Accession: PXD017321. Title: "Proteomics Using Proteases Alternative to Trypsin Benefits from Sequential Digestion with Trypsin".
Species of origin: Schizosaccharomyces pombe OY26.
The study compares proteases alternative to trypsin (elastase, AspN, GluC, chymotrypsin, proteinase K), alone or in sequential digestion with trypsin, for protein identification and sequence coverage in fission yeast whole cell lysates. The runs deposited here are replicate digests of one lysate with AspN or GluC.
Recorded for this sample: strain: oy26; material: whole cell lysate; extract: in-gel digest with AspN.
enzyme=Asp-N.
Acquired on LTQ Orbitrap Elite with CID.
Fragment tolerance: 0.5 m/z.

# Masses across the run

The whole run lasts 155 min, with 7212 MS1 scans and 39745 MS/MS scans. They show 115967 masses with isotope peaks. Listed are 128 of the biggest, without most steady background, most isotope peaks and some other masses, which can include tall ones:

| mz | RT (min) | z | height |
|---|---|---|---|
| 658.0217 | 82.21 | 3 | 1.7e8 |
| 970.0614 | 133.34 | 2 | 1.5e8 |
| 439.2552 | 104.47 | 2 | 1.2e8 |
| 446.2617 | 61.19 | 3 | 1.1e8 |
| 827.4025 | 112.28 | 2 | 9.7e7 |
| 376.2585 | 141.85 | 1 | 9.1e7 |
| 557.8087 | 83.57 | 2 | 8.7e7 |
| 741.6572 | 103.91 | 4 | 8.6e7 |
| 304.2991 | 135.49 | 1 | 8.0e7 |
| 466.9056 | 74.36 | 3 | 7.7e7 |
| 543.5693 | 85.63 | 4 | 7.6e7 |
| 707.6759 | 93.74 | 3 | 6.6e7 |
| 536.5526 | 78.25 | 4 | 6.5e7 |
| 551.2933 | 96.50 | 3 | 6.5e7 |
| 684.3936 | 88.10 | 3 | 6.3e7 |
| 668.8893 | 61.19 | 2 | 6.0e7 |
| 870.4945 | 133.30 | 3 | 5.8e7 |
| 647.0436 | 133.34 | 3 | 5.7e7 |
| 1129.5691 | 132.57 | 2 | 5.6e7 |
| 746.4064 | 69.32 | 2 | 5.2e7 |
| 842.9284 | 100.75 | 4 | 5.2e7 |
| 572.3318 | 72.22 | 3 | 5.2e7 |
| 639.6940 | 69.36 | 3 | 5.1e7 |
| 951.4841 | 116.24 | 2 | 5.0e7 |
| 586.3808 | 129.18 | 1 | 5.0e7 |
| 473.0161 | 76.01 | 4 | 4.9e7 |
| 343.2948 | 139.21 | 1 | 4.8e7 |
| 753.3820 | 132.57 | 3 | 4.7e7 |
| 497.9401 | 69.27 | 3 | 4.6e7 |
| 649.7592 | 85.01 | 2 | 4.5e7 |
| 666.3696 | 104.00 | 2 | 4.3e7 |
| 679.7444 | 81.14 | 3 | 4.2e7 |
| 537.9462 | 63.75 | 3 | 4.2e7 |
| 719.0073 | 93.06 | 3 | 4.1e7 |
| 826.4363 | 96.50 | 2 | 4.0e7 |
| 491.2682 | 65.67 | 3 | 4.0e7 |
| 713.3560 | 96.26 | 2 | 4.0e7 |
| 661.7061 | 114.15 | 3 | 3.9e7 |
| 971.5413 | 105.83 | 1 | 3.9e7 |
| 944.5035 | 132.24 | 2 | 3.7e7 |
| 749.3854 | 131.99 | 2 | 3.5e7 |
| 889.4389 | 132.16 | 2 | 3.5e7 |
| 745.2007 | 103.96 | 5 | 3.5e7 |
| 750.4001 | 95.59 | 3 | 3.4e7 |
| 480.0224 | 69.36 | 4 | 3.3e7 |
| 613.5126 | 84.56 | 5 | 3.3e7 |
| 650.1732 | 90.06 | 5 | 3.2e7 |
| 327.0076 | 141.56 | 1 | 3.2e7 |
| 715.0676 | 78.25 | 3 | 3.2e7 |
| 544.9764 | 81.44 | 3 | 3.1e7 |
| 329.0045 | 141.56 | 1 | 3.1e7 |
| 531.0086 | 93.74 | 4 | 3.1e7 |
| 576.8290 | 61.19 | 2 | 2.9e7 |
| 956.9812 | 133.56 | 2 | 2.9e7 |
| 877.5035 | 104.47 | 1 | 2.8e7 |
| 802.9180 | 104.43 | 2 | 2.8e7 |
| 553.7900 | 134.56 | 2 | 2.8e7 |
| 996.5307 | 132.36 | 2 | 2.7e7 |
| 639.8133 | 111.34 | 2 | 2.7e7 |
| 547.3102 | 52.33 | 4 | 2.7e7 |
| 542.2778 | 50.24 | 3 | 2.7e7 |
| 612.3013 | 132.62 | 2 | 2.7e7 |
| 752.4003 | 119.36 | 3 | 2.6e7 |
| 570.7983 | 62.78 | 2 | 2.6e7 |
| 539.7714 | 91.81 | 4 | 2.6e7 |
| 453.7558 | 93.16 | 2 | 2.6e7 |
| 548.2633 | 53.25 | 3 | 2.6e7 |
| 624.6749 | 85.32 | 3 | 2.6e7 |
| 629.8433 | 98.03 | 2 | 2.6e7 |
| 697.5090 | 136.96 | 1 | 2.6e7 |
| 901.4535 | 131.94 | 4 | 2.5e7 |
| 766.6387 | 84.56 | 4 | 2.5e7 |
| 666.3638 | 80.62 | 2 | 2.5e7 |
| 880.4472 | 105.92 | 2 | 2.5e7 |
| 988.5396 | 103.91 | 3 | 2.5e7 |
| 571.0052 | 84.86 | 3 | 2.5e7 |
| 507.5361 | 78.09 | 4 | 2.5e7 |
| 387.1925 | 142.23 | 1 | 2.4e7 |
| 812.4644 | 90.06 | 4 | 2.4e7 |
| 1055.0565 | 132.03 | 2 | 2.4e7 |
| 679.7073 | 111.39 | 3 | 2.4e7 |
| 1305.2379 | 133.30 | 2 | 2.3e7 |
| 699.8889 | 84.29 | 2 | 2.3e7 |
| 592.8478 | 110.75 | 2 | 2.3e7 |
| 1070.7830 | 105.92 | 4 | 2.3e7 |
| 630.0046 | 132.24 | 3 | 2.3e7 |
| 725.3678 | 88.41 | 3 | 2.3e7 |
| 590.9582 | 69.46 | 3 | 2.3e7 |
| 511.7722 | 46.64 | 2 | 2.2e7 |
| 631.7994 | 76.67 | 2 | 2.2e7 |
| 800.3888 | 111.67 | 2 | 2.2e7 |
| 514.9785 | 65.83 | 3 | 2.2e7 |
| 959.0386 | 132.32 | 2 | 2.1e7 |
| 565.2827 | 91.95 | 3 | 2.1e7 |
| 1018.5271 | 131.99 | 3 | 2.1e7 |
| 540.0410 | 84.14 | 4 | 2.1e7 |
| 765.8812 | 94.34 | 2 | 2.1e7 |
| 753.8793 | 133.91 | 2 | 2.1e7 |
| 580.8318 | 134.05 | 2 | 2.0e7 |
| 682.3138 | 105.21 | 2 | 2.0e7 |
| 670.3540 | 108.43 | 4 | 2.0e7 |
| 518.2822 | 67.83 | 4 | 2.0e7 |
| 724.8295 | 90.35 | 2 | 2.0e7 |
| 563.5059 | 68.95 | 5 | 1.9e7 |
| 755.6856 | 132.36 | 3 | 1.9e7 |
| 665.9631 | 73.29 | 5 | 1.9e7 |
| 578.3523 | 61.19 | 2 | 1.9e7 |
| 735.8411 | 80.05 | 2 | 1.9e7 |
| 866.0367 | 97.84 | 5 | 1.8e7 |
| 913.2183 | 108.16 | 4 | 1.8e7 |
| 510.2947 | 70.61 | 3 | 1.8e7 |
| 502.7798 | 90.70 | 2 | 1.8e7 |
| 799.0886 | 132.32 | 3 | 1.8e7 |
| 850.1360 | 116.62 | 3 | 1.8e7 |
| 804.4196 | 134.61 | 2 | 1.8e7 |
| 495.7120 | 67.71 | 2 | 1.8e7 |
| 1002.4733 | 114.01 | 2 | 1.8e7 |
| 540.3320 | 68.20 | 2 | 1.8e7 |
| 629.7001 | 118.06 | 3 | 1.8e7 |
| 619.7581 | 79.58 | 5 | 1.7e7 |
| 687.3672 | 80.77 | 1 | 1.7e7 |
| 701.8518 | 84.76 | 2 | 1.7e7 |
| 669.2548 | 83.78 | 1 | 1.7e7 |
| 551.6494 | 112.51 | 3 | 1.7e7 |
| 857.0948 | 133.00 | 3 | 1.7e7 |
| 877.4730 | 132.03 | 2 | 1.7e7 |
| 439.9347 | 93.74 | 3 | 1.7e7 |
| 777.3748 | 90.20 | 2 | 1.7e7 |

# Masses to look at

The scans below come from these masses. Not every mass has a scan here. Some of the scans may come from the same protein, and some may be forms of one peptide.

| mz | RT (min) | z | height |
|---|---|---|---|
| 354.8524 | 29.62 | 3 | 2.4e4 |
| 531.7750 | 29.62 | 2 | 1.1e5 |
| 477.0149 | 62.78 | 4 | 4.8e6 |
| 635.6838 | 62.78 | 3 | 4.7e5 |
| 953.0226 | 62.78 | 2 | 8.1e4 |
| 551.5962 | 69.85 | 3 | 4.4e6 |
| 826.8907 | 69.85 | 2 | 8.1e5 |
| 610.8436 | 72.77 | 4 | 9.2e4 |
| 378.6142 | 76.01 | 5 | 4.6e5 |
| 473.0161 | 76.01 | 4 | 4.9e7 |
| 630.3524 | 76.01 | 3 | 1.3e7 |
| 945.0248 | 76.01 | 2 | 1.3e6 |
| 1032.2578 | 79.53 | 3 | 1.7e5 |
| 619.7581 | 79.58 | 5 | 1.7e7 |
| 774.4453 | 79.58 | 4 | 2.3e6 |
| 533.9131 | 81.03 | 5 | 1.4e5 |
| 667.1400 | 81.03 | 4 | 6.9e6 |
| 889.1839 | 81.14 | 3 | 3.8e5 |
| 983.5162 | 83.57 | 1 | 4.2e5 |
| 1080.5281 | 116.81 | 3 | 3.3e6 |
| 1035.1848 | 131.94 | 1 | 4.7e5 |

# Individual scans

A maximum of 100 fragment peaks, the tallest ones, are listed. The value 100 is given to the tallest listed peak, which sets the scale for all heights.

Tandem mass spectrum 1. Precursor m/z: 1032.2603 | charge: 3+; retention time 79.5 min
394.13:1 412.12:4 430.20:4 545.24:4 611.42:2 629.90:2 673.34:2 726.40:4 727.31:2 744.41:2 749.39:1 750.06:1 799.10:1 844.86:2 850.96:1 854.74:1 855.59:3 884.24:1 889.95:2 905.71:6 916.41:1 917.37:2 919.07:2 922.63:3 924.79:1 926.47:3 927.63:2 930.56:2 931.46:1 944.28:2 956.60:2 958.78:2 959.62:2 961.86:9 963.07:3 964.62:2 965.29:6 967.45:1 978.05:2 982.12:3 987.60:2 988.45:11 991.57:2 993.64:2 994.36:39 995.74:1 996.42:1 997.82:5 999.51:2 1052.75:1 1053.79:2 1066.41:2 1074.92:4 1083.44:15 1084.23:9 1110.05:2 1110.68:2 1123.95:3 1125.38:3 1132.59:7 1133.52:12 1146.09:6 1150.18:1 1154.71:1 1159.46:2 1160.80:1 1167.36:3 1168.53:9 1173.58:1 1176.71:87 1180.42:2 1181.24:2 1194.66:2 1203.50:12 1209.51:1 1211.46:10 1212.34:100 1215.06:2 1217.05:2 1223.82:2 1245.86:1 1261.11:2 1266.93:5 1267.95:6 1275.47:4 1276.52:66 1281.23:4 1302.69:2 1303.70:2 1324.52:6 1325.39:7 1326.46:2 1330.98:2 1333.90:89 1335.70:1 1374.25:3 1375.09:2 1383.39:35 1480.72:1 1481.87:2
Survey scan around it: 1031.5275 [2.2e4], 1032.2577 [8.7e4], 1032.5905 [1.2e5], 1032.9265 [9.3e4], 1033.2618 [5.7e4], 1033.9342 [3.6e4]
Labelled peaks:
926.47: y8
855.59: y16^2
961.86: y18^2
1083.44: y20^2
1132.59: y21^2
994.36: y28^3
430.20: b4
545.24: b5
744.41: b7
1133.52: b22^2
1325.39: b25^2
412.12: b4-H2O
726.40: b7-H2O
1211.46: b23^2 or y23^2
727.31: b7-H2O 13C
927.63: y8 13C
Rank 1: DSKVDKASVNEIVLVGGSTRIPRVQKLVS
Estimated confidence: 0.99

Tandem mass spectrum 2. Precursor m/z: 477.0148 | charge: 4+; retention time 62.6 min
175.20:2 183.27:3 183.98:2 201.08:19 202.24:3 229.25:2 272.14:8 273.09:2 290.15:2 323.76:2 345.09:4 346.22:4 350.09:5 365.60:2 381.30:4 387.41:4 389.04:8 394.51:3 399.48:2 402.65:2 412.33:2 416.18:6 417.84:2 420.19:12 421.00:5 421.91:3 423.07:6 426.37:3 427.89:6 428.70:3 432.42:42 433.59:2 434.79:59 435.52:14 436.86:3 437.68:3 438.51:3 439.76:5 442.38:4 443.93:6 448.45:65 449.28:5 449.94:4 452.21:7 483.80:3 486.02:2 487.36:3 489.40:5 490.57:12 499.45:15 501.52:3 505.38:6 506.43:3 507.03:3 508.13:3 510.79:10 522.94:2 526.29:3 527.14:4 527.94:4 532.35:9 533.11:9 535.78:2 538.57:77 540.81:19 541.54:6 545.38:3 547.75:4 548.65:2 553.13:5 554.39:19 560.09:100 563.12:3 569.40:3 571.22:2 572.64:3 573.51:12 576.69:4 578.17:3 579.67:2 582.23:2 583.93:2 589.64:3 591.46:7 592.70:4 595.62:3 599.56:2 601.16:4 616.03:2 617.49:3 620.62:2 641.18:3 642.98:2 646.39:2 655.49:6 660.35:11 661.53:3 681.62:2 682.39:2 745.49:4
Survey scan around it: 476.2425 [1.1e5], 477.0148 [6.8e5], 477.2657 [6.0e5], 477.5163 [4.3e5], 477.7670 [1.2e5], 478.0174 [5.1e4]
Labelled peaks:
175.20: y1
272.14: y4^2
434.79: y7^2
499.45: y8^2
560.09: y13^3
532.35: b4
660.35: b5
490.57: y8-H2O^2
201.08: a2
661.53: b5 13C
Rank 1: DLFRKTM[Oxidation]EPVERVLR
Estimated confidence: 0.99

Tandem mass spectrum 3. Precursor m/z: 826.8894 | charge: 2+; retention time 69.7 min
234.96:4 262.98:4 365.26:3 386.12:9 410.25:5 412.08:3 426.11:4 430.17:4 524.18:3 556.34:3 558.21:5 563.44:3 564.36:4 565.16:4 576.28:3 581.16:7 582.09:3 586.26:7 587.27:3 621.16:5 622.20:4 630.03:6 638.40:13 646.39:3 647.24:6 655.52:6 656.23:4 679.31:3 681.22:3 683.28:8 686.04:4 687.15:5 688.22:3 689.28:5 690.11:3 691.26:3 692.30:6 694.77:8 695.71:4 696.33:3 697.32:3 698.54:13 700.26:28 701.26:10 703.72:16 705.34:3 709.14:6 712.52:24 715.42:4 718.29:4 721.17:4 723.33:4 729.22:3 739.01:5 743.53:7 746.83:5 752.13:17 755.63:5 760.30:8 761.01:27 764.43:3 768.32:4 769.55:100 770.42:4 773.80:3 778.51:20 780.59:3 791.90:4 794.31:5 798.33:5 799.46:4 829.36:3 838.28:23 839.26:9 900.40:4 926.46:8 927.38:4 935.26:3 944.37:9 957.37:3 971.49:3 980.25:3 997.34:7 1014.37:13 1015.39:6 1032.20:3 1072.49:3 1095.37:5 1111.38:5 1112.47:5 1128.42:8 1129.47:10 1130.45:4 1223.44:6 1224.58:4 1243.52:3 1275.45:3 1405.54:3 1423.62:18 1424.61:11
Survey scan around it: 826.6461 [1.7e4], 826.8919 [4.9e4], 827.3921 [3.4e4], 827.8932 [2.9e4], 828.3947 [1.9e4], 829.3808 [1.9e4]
Labelled peaks:
430.17: y4
558.21: y5
718.29: y6
944.37: y8
1072.49: y9
1129.47: y10
1243.52: y11
262.98: b2
410.25: b3
524.18: b4
581.16: b5
709.14: b6
838.28: b7
935.26: b8
1095.37: b9
1223.44: b10
1423.62: b12
712.52: b12^2
700.26: y6-H2O
798.33: y7-NH3
926.46: y8-H2O
1112.47: y10-NH3
692.30: b6-NH3
1405.54: b12-H2O
234.96: a2
681.22: a6
760.30: y13-H2O^2 or b13-H2O^2
769.55: y13^2 or b13^2
582.09: b5 13C
799.46: y7-NH3 13C
839.26: b7 13C
1130.45: y10 13C
1224.58: b10 13C
1424.61: b12 13C
Rank 1: DFFNGKEPC[Carbamidomethyl]KSINP
Estimated confidence: 0.99

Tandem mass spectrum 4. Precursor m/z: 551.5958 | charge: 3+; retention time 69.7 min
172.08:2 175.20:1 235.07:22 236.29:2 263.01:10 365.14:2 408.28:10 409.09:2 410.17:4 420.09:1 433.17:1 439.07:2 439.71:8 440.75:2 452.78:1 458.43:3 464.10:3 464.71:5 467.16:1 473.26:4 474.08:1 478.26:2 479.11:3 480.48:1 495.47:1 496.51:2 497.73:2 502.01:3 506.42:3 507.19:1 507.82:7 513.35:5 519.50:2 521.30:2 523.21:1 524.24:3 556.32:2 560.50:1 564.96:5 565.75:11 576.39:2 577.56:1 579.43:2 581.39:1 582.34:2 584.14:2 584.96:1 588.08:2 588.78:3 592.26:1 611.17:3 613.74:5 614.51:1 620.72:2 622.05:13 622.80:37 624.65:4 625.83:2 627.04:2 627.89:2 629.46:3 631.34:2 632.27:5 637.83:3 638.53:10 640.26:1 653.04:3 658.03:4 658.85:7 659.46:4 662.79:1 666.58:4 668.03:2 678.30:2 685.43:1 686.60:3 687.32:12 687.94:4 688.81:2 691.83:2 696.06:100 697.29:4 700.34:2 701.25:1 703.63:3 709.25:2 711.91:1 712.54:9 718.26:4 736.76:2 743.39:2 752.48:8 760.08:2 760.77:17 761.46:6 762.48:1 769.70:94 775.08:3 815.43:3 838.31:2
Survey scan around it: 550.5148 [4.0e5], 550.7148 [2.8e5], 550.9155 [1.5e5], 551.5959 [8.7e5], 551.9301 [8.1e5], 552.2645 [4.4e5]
Same neutral mass as scan 3, at another charge and at about the same time. Recurring here: that scan's b2, b3, b4, b6, b7, b12^2 and y6.
Labelled peaks:
718.26: y6
815.43: y7
408.28: y7^2
565.75: y10^2
622.80: y11^2
696.06: y12^2
263.01: b2
410.17: b3
524.24: b4
709.25: b6
838.31: b7
712.54: b12^2
235.07: a2
687.32: y12-NH3^2 or y12-H2O^2
769.70: y13^2 or b13^2
Rank 1: DFFNGKEPC[Carbamidomethyl]KSINP
Estimated confidence: 0.99

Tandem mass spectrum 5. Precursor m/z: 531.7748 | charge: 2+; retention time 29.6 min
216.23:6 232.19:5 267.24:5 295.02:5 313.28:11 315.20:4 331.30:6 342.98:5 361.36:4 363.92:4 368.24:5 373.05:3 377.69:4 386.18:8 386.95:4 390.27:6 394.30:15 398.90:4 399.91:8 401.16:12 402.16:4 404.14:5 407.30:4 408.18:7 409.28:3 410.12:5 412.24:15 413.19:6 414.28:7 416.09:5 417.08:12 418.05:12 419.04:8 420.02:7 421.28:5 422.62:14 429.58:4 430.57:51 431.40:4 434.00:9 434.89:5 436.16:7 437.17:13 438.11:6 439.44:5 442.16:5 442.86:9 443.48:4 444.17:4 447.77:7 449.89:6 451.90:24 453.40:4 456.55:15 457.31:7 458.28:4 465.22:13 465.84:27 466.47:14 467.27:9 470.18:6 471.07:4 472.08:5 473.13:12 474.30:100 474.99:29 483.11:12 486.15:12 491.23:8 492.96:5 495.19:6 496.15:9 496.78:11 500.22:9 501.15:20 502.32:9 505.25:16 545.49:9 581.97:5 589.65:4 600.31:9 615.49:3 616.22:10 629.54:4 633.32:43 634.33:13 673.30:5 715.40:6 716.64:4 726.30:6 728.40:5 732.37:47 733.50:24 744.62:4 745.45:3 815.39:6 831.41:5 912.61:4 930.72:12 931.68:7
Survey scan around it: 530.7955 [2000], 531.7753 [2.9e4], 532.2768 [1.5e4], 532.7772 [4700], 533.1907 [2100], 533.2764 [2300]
Compared with scan 1, this peptide measures about 2032.22 Da lighter. Recurring here: scan 1's b4, b5 and b7.
Labelled peaks:
232.19: y2
390.27: y4
633.32: y6
732.37: y7
474.30: y9^2
331.30: b3
430.57: b4
545.49: b5
673.30: b6
744.62: b7
831.41: b8
930.72: b9
615.49: y6-H2O
313.28: b3-H2O
412.24: b4-H2O
912.61: b9-H2O
431.40: b4 13C
634.33: y6 13C
733.50: y7 13C
931.68: b9 13C
Rank 1: DSKVDKASVN
Estimated confidence: 0.99

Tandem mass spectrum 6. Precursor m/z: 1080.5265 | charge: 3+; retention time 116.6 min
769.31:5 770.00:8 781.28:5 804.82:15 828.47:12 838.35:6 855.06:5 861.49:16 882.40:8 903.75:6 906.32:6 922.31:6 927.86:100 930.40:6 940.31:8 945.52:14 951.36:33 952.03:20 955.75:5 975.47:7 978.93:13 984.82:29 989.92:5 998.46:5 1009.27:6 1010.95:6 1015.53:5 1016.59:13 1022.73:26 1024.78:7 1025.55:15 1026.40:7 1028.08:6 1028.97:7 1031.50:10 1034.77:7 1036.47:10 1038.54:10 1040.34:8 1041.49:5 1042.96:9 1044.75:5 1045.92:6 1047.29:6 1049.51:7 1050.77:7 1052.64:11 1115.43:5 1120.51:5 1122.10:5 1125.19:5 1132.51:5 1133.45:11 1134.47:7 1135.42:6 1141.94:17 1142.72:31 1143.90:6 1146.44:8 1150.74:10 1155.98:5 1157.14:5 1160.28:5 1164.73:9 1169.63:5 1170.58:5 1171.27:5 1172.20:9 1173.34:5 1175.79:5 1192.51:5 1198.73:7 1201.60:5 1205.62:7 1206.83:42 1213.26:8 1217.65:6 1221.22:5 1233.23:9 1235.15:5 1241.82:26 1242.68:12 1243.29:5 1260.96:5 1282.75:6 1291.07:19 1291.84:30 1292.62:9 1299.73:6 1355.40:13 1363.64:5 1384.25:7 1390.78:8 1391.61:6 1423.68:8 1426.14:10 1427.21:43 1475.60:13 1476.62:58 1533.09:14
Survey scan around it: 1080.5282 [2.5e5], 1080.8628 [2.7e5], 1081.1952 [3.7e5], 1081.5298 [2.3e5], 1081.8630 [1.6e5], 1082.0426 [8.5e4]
Labelled peaks:
1120.51: y12
838.35: b7
1423.68: b12
1141.94: b20^2
1241.82: b23^2
1291.07: b24^2
1355.40: b25^2
927.86: b26^3
1426.14: b27^2
951.36: b27^3
1475.60: b28^2
Rank 1: DFFNGKEPC[Carbamidomethyl]KSINPDEAVAYGAAVQAAVLTG
Estimated confidence: 0.99

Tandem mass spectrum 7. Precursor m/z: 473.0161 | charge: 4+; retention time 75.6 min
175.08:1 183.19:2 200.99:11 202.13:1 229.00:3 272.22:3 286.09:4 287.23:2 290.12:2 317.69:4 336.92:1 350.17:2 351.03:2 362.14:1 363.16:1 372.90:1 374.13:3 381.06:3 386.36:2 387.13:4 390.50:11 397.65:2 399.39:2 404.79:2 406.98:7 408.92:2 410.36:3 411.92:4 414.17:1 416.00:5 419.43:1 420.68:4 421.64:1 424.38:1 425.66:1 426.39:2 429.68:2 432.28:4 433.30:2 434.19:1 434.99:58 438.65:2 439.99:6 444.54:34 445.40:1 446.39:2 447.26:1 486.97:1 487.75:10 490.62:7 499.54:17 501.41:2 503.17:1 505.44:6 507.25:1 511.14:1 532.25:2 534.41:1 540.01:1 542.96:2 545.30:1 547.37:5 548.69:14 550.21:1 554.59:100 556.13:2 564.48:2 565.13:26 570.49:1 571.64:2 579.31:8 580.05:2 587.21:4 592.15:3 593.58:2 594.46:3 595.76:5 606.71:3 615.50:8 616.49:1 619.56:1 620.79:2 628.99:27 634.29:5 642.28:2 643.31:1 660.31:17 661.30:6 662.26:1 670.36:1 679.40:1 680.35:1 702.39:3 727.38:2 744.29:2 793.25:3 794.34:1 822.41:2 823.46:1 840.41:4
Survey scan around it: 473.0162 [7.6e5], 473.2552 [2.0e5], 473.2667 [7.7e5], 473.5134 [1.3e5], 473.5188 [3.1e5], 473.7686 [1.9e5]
Against scan 2, this peptide measures about 15.99 Da lighter. Recurring here: that scan's b4, b5, y7^2 and y8^2. Shifted by that mass, divided by the ion's charge: scan 2's y13^3 to 554.59.
Labelled peaks:
387.13: y3
434.99: y7^2
499.54: y8^2
565.13: y9^2
615.50: y10^2
554.59: y13^3
229.00: b2
532.25: b4
660.31: b5
200.99: a2
548.69: y13-H2O^3 or y13-NH3^3
661.30: b5 13C
Rank 1: DLFRKTMEPVERVLR
Estimated confidence: 0.99

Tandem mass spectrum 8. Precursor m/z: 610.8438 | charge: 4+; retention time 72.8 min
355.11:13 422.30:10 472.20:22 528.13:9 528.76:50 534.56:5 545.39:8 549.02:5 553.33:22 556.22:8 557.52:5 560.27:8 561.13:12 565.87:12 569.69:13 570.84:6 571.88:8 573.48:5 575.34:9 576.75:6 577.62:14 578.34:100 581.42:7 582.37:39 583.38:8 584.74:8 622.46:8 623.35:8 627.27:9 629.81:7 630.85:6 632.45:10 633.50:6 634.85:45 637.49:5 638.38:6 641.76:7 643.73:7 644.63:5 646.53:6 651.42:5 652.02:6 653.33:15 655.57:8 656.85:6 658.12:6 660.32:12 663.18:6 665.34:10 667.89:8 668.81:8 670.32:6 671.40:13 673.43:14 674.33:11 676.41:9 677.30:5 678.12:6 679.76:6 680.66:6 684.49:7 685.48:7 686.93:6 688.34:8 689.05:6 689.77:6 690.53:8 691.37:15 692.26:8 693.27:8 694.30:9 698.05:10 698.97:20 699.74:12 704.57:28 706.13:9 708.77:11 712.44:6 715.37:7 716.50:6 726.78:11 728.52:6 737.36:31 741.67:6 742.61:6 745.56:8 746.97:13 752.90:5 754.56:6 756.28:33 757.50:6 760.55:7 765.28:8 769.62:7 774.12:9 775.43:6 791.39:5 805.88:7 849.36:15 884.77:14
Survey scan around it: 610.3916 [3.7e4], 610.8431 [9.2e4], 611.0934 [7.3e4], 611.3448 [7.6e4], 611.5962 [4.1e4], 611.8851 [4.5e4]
Labelled peaks:
528.76: y10^2
698.97: y13^2
884.77: y17^2
545.39: b5
673.43: b6
578.34: y11^2 or b11-H2O^2
634.85: y12^2 or b12-H2O^2
756.28: y14^2 or b22^3
Rank 1: DSKVDKASVNEIVLVGGSTRIPR
Estimated confidence: 0.99

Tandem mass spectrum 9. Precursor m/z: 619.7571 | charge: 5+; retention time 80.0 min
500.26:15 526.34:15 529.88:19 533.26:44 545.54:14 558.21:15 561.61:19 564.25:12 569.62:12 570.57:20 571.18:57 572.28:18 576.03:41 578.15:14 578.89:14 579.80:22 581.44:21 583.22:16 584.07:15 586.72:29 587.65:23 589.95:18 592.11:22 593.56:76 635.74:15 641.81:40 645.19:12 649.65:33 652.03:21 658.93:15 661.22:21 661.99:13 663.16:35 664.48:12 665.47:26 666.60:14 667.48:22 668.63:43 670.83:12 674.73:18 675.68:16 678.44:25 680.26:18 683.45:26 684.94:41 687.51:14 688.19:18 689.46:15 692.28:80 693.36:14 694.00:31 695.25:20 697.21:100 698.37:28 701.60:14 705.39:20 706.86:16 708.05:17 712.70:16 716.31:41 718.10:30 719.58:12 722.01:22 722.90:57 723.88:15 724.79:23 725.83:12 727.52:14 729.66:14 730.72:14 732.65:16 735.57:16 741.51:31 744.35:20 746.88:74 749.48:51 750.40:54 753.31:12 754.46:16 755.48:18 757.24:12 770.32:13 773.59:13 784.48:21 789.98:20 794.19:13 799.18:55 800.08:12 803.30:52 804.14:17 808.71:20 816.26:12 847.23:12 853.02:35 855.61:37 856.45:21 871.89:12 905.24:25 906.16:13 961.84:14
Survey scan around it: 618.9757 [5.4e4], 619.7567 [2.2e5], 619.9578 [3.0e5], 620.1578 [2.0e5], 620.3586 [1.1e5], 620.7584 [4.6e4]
The same neutral mass as scan 1, in a different charge state and at about the same time. The peaks in common include that scan's b7, y16^2 and y18^2.
Labelled peaks:
749.48: y14^2
799.18: y15^2
855.61: y16^2
905.24: y17^2
961.84: y18^2
744.35: b7
533.26: y15^3 or b15^3
Rank 1: DSKVDKASVNEIVLVGGSTRIPRVQKLVS
Estimated confidence: 0.90

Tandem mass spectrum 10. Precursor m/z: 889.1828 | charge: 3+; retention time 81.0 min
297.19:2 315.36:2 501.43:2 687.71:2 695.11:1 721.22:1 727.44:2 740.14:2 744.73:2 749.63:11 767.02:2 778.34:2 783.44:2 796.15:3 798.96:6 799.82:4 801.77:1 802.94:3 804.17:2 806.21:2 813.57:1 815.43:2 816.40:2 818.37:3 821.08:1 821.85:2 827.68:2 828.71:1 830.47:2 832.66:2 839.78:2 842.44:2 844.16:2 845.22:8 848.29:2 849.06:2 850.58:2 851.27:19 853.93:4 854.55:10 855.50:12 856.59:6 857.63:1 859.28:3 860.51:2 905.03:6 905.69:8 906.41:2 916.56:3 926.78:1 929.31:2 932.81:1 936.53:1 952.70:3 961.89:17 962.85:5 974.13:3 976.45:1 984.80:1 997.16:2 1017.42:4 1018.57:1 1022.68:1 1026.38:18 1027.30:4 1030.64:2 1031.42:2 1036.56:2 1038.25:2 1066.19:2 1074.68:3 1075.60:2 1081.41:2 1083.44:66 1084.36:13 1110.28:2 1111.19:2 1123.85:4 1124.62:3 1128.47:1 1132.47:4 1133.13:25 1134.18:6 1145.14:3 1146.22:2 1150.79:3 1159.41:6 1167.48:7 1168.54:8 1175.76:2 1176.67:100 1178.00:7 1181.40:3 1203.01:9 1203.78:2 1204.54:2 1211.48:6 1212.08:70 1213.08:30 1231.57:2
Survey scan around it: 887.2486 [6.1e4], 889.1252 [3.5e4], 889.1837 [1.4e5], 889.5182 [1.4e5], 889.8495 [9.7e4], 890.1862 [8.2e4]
Relative to scan 9, this peptide measures about 429.22 Da lighter. Recurring here: scan 9's y14^2, y15^2, y16^2, y17^2 and y18^2.
Labelled peaks:
749.63: y14^2
798.96: y15^2
855.50: y16^2
905.03: y17^2
961.89: y18^2
1026.38: y19^2
1083.44: y20^2
1133.13: y21^2
1176.67: y22^2
1212.08: y23^2
851.27: y24^3
501.43: b5
1168.54: b11
997.16: b19^2
854.55: b24^3
845.22: y24-H2O^3 or y24-NH3^3
1203.01: y23-H2O^2 or y23-NH3^2
Rank 1: DKASVNEIVLVGGSTRIPRVQKLVS
Estimated confidence: 0.99

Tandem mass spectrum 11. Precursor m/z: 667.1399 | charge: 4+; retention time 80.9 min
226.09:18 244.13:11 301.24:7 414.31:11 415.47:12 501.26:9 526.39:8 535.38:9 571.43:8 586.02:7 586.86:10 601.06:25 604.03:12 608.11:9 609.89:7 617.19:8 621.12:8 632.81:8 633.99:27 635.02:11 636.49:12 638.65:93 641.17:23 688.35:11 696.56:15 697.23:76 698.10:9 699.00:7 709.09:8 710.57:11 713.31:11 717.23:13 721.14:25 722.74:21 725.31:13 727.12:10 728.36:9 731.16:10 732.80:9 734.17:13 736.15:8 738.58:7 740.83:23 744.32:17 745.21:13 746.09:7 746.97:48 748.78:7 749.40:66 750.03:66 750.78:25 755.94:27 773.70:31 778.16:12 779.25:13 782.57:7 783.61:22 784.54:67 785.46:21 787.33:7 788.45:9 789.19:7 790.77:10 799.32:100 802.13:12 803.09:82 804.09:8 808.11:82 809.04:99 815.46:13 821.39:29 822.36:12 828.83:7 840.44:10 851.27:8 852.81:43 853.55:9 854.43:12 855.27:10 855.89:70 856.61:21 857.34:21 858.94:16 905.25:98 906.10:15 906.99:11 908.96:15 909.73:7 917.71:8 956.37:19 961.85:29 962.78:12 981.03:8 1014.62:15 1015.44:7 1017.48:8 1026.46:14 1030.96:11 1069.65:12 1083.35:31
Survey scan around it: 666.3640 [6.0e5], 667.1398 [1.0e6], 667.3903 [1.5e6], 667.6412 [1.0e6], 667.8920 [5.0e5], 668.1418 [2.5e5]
Same neutral mass as scan 10, at another charge and at about the same time. Recurring here: that scan's b5, y14^2, y15^2, y16^2, y17^2, y18^2, y19^2 and y20^2.
Labelled peaks:
721.14: y13^2
749.40: y14^2
799.32: y15^2
855.89: y16^2
905.25: y17^2
961.85: y18^2
1026.46: y19^2
1083.35: y20^2
784.54: y22^3
808.11: y23^3
244.13: b2
501.26: b5
744.32: b7
857.34: b8
956.37: b9
1069.65: b10
535.38: b10^2
736.15: b15^2
226.09: b2-H2O
840.44: b8-NH3
Rank 1: DKASVNEIVLVGGSTRIPRVQKLVS
Estimated confidence: 0.99

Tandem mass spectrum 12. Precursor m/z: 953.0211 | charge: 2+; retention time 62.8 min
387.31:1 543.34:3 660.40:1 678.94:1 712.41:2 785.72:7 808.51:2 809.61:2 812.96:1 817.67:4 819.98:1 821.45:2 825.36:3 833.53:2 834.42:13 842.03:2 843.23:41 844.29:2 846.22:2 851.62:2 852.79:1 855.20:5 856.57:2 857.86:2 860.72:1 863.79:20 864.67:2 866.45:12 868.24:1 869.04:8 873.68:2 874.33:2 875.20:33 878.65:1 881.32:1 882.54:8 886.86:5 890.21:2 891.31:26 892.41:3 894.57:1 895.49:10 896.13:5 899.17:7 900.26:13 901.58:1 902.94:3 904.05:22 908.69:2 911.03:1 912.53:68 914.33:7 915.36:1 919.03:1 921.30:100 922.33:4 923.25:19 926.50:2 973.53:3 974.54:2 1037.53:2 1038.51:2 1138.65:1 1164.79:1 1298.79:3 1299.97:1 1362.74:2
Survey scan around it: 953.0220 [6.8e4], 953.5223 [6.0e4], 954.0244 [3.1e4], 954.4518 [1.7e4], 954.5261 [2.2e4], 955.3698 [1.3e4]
Labelled peaks:
543.34: y4
895.49: y14^2
866.45: b14^2
851.62: y7-NH3
891.31: b7-NH3
852.79: y7-NH3 13C
892.41: b7-NH3 13C
Rank 1: DLFRKTM[Oxidation]EPVERVLR
Estimated confidence: 0.90

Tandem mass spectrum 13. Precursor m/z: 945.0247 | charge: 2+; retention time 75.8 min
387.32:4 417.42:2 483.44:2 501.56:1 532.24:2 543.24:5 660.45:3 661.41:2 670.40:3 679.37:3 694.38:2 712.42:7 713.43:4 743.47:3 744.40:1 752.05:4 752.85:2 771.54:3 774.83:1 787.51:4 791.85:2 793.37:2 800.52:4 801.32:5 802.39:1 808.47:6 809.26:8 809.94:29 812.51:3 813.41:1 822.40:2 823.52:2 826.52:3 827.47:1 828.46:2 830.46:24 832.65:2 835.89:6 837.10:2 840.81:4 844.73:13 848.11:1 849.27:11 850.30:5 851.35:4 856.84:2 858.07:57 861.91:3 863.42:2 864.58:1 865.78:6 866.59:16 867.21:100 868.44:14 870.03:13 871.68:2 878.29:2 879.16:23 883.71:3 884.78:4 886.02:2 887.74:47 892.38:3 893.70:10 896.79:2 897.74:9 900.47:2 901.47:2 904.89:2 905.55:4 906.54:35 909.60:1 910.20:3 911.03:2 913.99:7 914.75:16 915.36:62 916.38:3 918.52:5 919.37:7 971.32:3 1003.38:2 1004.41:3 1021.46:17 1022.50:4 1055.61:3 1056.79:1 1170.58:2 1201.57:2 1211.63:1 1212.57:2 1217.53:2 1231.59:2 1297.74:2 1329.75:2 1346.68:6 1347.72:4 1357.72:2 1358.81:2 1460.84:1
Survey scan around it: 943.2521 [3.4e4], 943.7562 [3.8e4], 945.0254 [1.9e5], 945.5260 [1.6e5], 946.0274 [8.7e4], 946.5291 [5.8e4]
The same neutral mass as scan 7, at another charge and at about the same time. The peaks in common include that scan's b4, b5 and y3.
Labelled peaks:
387.32: y3
543.24: y4
771.54: y6
1357.72: y11
679.37: y11^2
887.74: y14^2
532.24: b4
660.45: b5
892.38: b7
1021.46: b8
1217.53: b10
1346.68: b11
858.07: b14^2
1212.57: y10-NH3
743.47: b6-H2O
1004.41: b8-NH3
661.41: b5 13C
1022.50: b8 13C
1347.72: b11 13C
1358.81: y11 13C
Rank 1: DLFRKTMEPVERVLR
Estimated confidence: 0.99

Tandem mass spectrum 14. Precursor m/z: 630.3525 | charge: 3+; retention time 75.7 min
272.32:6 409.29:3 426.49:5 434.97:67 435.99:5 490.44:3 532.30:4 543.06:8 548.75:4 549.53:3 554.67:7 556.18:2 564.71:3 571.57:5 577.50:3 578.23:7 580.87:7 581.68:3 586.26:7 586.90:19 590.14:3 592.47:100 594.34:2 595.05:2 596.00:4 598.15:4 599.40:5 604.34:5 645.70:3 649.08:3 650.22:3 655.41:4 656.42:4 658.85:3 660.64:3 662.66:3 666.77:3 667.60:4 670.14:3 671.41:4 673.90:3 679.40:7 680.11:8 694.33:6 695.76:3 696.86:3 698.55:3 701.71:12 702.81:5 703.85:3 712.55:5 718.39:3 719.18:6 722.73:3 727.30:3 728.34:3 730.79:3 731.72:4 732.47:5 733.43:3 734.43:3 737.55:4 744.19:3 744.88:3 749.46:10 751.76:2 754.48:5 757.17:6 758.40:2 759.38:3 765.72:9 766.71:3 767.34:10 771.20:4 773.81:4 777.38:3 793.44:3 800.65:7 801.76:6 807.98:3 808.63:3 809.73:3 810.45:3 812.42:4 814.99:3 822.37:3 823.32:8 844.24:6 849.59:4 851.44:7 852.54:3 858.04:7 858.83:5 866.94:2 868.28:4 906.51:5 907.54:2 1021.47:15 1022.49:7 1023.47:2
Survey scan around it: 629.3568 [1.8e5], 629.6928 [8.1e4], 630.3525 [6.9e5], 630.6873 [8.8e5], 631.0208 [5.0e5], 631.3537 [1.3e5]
Labelled peaks:
434.97: y7^2
592.47: y14^3
532.30: b4
1021.47: b8
1022.49: b8 13C
Rank 1: DLFRKTMEPVERVLR
Estimated confidence: 0.99

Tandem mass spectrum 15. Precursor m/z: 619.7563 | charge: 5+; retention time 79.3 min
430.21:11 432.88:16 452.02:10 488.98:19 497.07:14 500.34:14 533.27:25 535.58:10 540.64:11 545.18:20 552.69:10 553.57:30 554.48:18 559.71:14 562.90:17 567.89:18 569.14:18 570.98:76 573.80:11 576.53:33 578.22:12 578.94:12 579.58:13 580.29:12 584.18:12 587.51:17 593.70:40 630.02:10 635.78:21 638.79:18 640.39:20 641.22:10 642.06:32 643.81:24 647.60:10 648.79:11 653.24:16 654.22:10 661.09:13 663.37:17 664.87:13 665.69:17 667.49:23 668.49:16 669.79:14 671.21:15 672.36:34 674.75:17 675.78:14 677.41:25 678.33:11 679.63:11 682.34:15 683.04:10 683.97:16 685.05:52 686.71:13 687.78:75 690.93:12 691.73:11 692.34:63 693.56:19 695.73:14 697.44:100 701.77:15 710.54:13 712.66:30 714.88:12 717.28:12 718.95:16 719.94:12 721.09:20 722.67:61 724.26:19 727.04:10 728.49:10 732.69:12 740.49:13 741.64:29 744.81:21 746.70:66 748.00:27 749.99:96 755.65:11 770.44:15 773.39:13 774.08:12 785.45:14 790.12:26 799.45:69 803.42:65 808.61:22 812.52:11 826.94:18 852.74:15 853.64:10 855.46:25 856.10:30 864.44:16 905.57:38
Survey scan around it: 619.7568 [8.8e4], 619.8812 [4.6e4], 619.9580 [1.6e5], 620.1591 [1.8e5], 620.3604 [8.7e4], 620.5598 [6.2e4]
Labelled peaks:
570.98: y16^3
722.67: y20^3
430.21: b4
545.18: b5
799.45: b15^2 or y15^2
Rank 1: DSKVDKASVNEIVLVGGSTRIPRVQKLVS
Estimated confidence: 0.99

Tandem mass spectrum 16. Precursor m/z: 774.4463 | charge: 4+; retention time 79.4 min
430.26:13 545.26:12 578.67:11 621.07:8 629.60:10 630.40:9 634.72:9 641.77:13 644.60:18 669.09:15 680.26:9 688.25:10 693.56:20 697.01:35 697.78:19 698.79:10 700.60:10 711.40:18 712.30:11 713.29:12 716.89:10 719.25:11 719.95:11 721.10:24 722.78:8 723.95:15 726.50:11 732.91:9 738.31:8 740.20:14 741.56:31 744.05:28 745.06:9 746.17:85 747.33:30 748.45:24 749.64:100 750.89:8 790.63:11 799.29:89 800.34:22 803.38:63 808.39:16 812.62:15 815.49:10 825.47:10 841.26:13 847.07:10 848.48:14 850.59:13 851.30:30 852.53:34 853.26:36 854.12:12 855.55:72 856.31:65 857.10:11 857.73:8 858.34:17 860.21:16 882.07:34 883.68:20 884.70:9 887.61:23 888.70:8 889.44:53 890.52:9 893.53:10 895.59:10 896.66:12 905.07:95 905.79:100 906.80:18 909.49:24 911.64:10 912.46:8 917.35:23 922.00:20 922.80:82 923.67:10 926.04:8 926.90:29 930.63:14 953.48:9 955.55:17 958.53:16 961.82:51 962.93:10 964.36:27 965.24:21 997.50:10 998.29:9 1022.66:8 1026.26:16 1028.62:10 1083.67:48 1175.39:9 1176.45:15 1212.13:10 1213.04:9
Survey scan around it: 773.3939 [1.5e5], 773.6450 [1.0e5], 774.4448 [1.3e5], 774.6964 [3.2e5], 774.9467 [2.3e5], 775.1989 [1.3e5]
The same neutral mass as scan 1, in a different charge state and at about the same time. The peaks in common include that scan's b4, b5, y16^2 and y18^2.
Labelled peaks:
749.64: y14^2
855.55: y16^2
905.07: y17^2
961.82: y18^2
1026.26: y19^2
1176.45: y22^2
889.44: y25^3
430.26: b4
545.26: b5
930.63: b9
693.56: b13^2
1028.62: b20^2
799.29: y15^2 or b15^2
Rank 1: DSKVDKASVNEIVLVGGSTRIPRVQKLVS
Estimated confidence: 0.99

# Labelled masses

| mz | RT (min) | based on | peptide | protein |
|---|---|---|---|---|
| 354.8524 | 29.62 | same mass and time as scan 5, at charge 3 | DSKVDKASVN | ssa2 |
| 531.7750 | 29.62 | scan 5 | DSKVDKASVN | ssa2 |
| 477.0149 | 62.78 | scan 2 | DLFRKTM[Oxidation]EPVERVLR | ssa2 |
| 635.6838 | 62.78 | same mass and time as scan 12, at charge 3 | DLFRKTM[Oxidation]EPVERVLR | ssa2 |
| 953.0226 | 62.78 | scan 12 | DLFRKTM[Oxidation]EPVERVLR | ssa2 |
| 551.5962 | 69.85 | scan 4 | DFFNGKEPC[Carbamidomethyl]KSINP | ssa2 (or a close relative) |
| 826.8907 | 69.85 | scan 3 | DFFNGKEPC[Carbamidomethyl]KSINP | ssa2 (or a close relative) |
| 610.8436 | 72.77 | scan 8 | DSKVDKASVNEIVLVGGSTRIPR | ssa2 |
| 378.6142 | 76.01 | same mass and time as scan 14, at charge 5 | DLFRKTMEPVERVLR | ssa2 |
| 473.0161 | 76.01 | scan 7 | DLFRKTMEPVERVLR | ssa2 |
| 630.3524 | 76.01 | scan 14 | DLFRKTMEPVERVLR | ssa2 |
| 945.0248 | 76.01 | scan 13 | DLFRKTMEPVERVLR | ssa2 |
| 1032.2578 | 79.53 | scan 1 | DSKVDKASVNEIVLVGGSTRIPRVQKLVS | ssa2 |
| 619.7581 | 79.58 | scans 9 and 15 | DSKVDKASVNEIVLVGGSTRIPRVQKLVS | ssa2 |
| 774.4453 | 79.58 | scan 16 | DSKVDKASVNEIVLVGGSTRIPRVQKLVS | ssa2 |
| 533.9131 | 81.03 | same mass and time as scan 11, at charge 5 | DKASVNEIVLVGGSTRIPRVQKLVS | ssa2 |
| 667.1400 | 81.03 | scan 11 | DKASVNEIVLVGGSTRIPRVQKLVS | ssa2 |
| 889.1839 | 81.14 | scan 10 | DKASVNEIVLVGGSTRIPRVQKLVS | ssa2 |
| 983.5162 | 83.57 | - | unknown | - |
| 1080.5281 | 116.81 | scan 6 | DFFNGKEPC[Carbamidomethyl]KSINPDEAVAYGAAVQAAVLTG | ssa2 |
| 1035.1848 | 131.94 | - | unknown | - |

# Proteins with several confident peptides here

- Scans 1, 2, 3, 4, 5, 6, 7, 8, 9, 10, 11, 12, 13, 14, 15 and 16: 7 peptides of Probable heat shock protein ssa2 (ssa2, O59855). These scans cover residues 306-380 of its 647 residues. 1 of the peptides could also come from a close relative.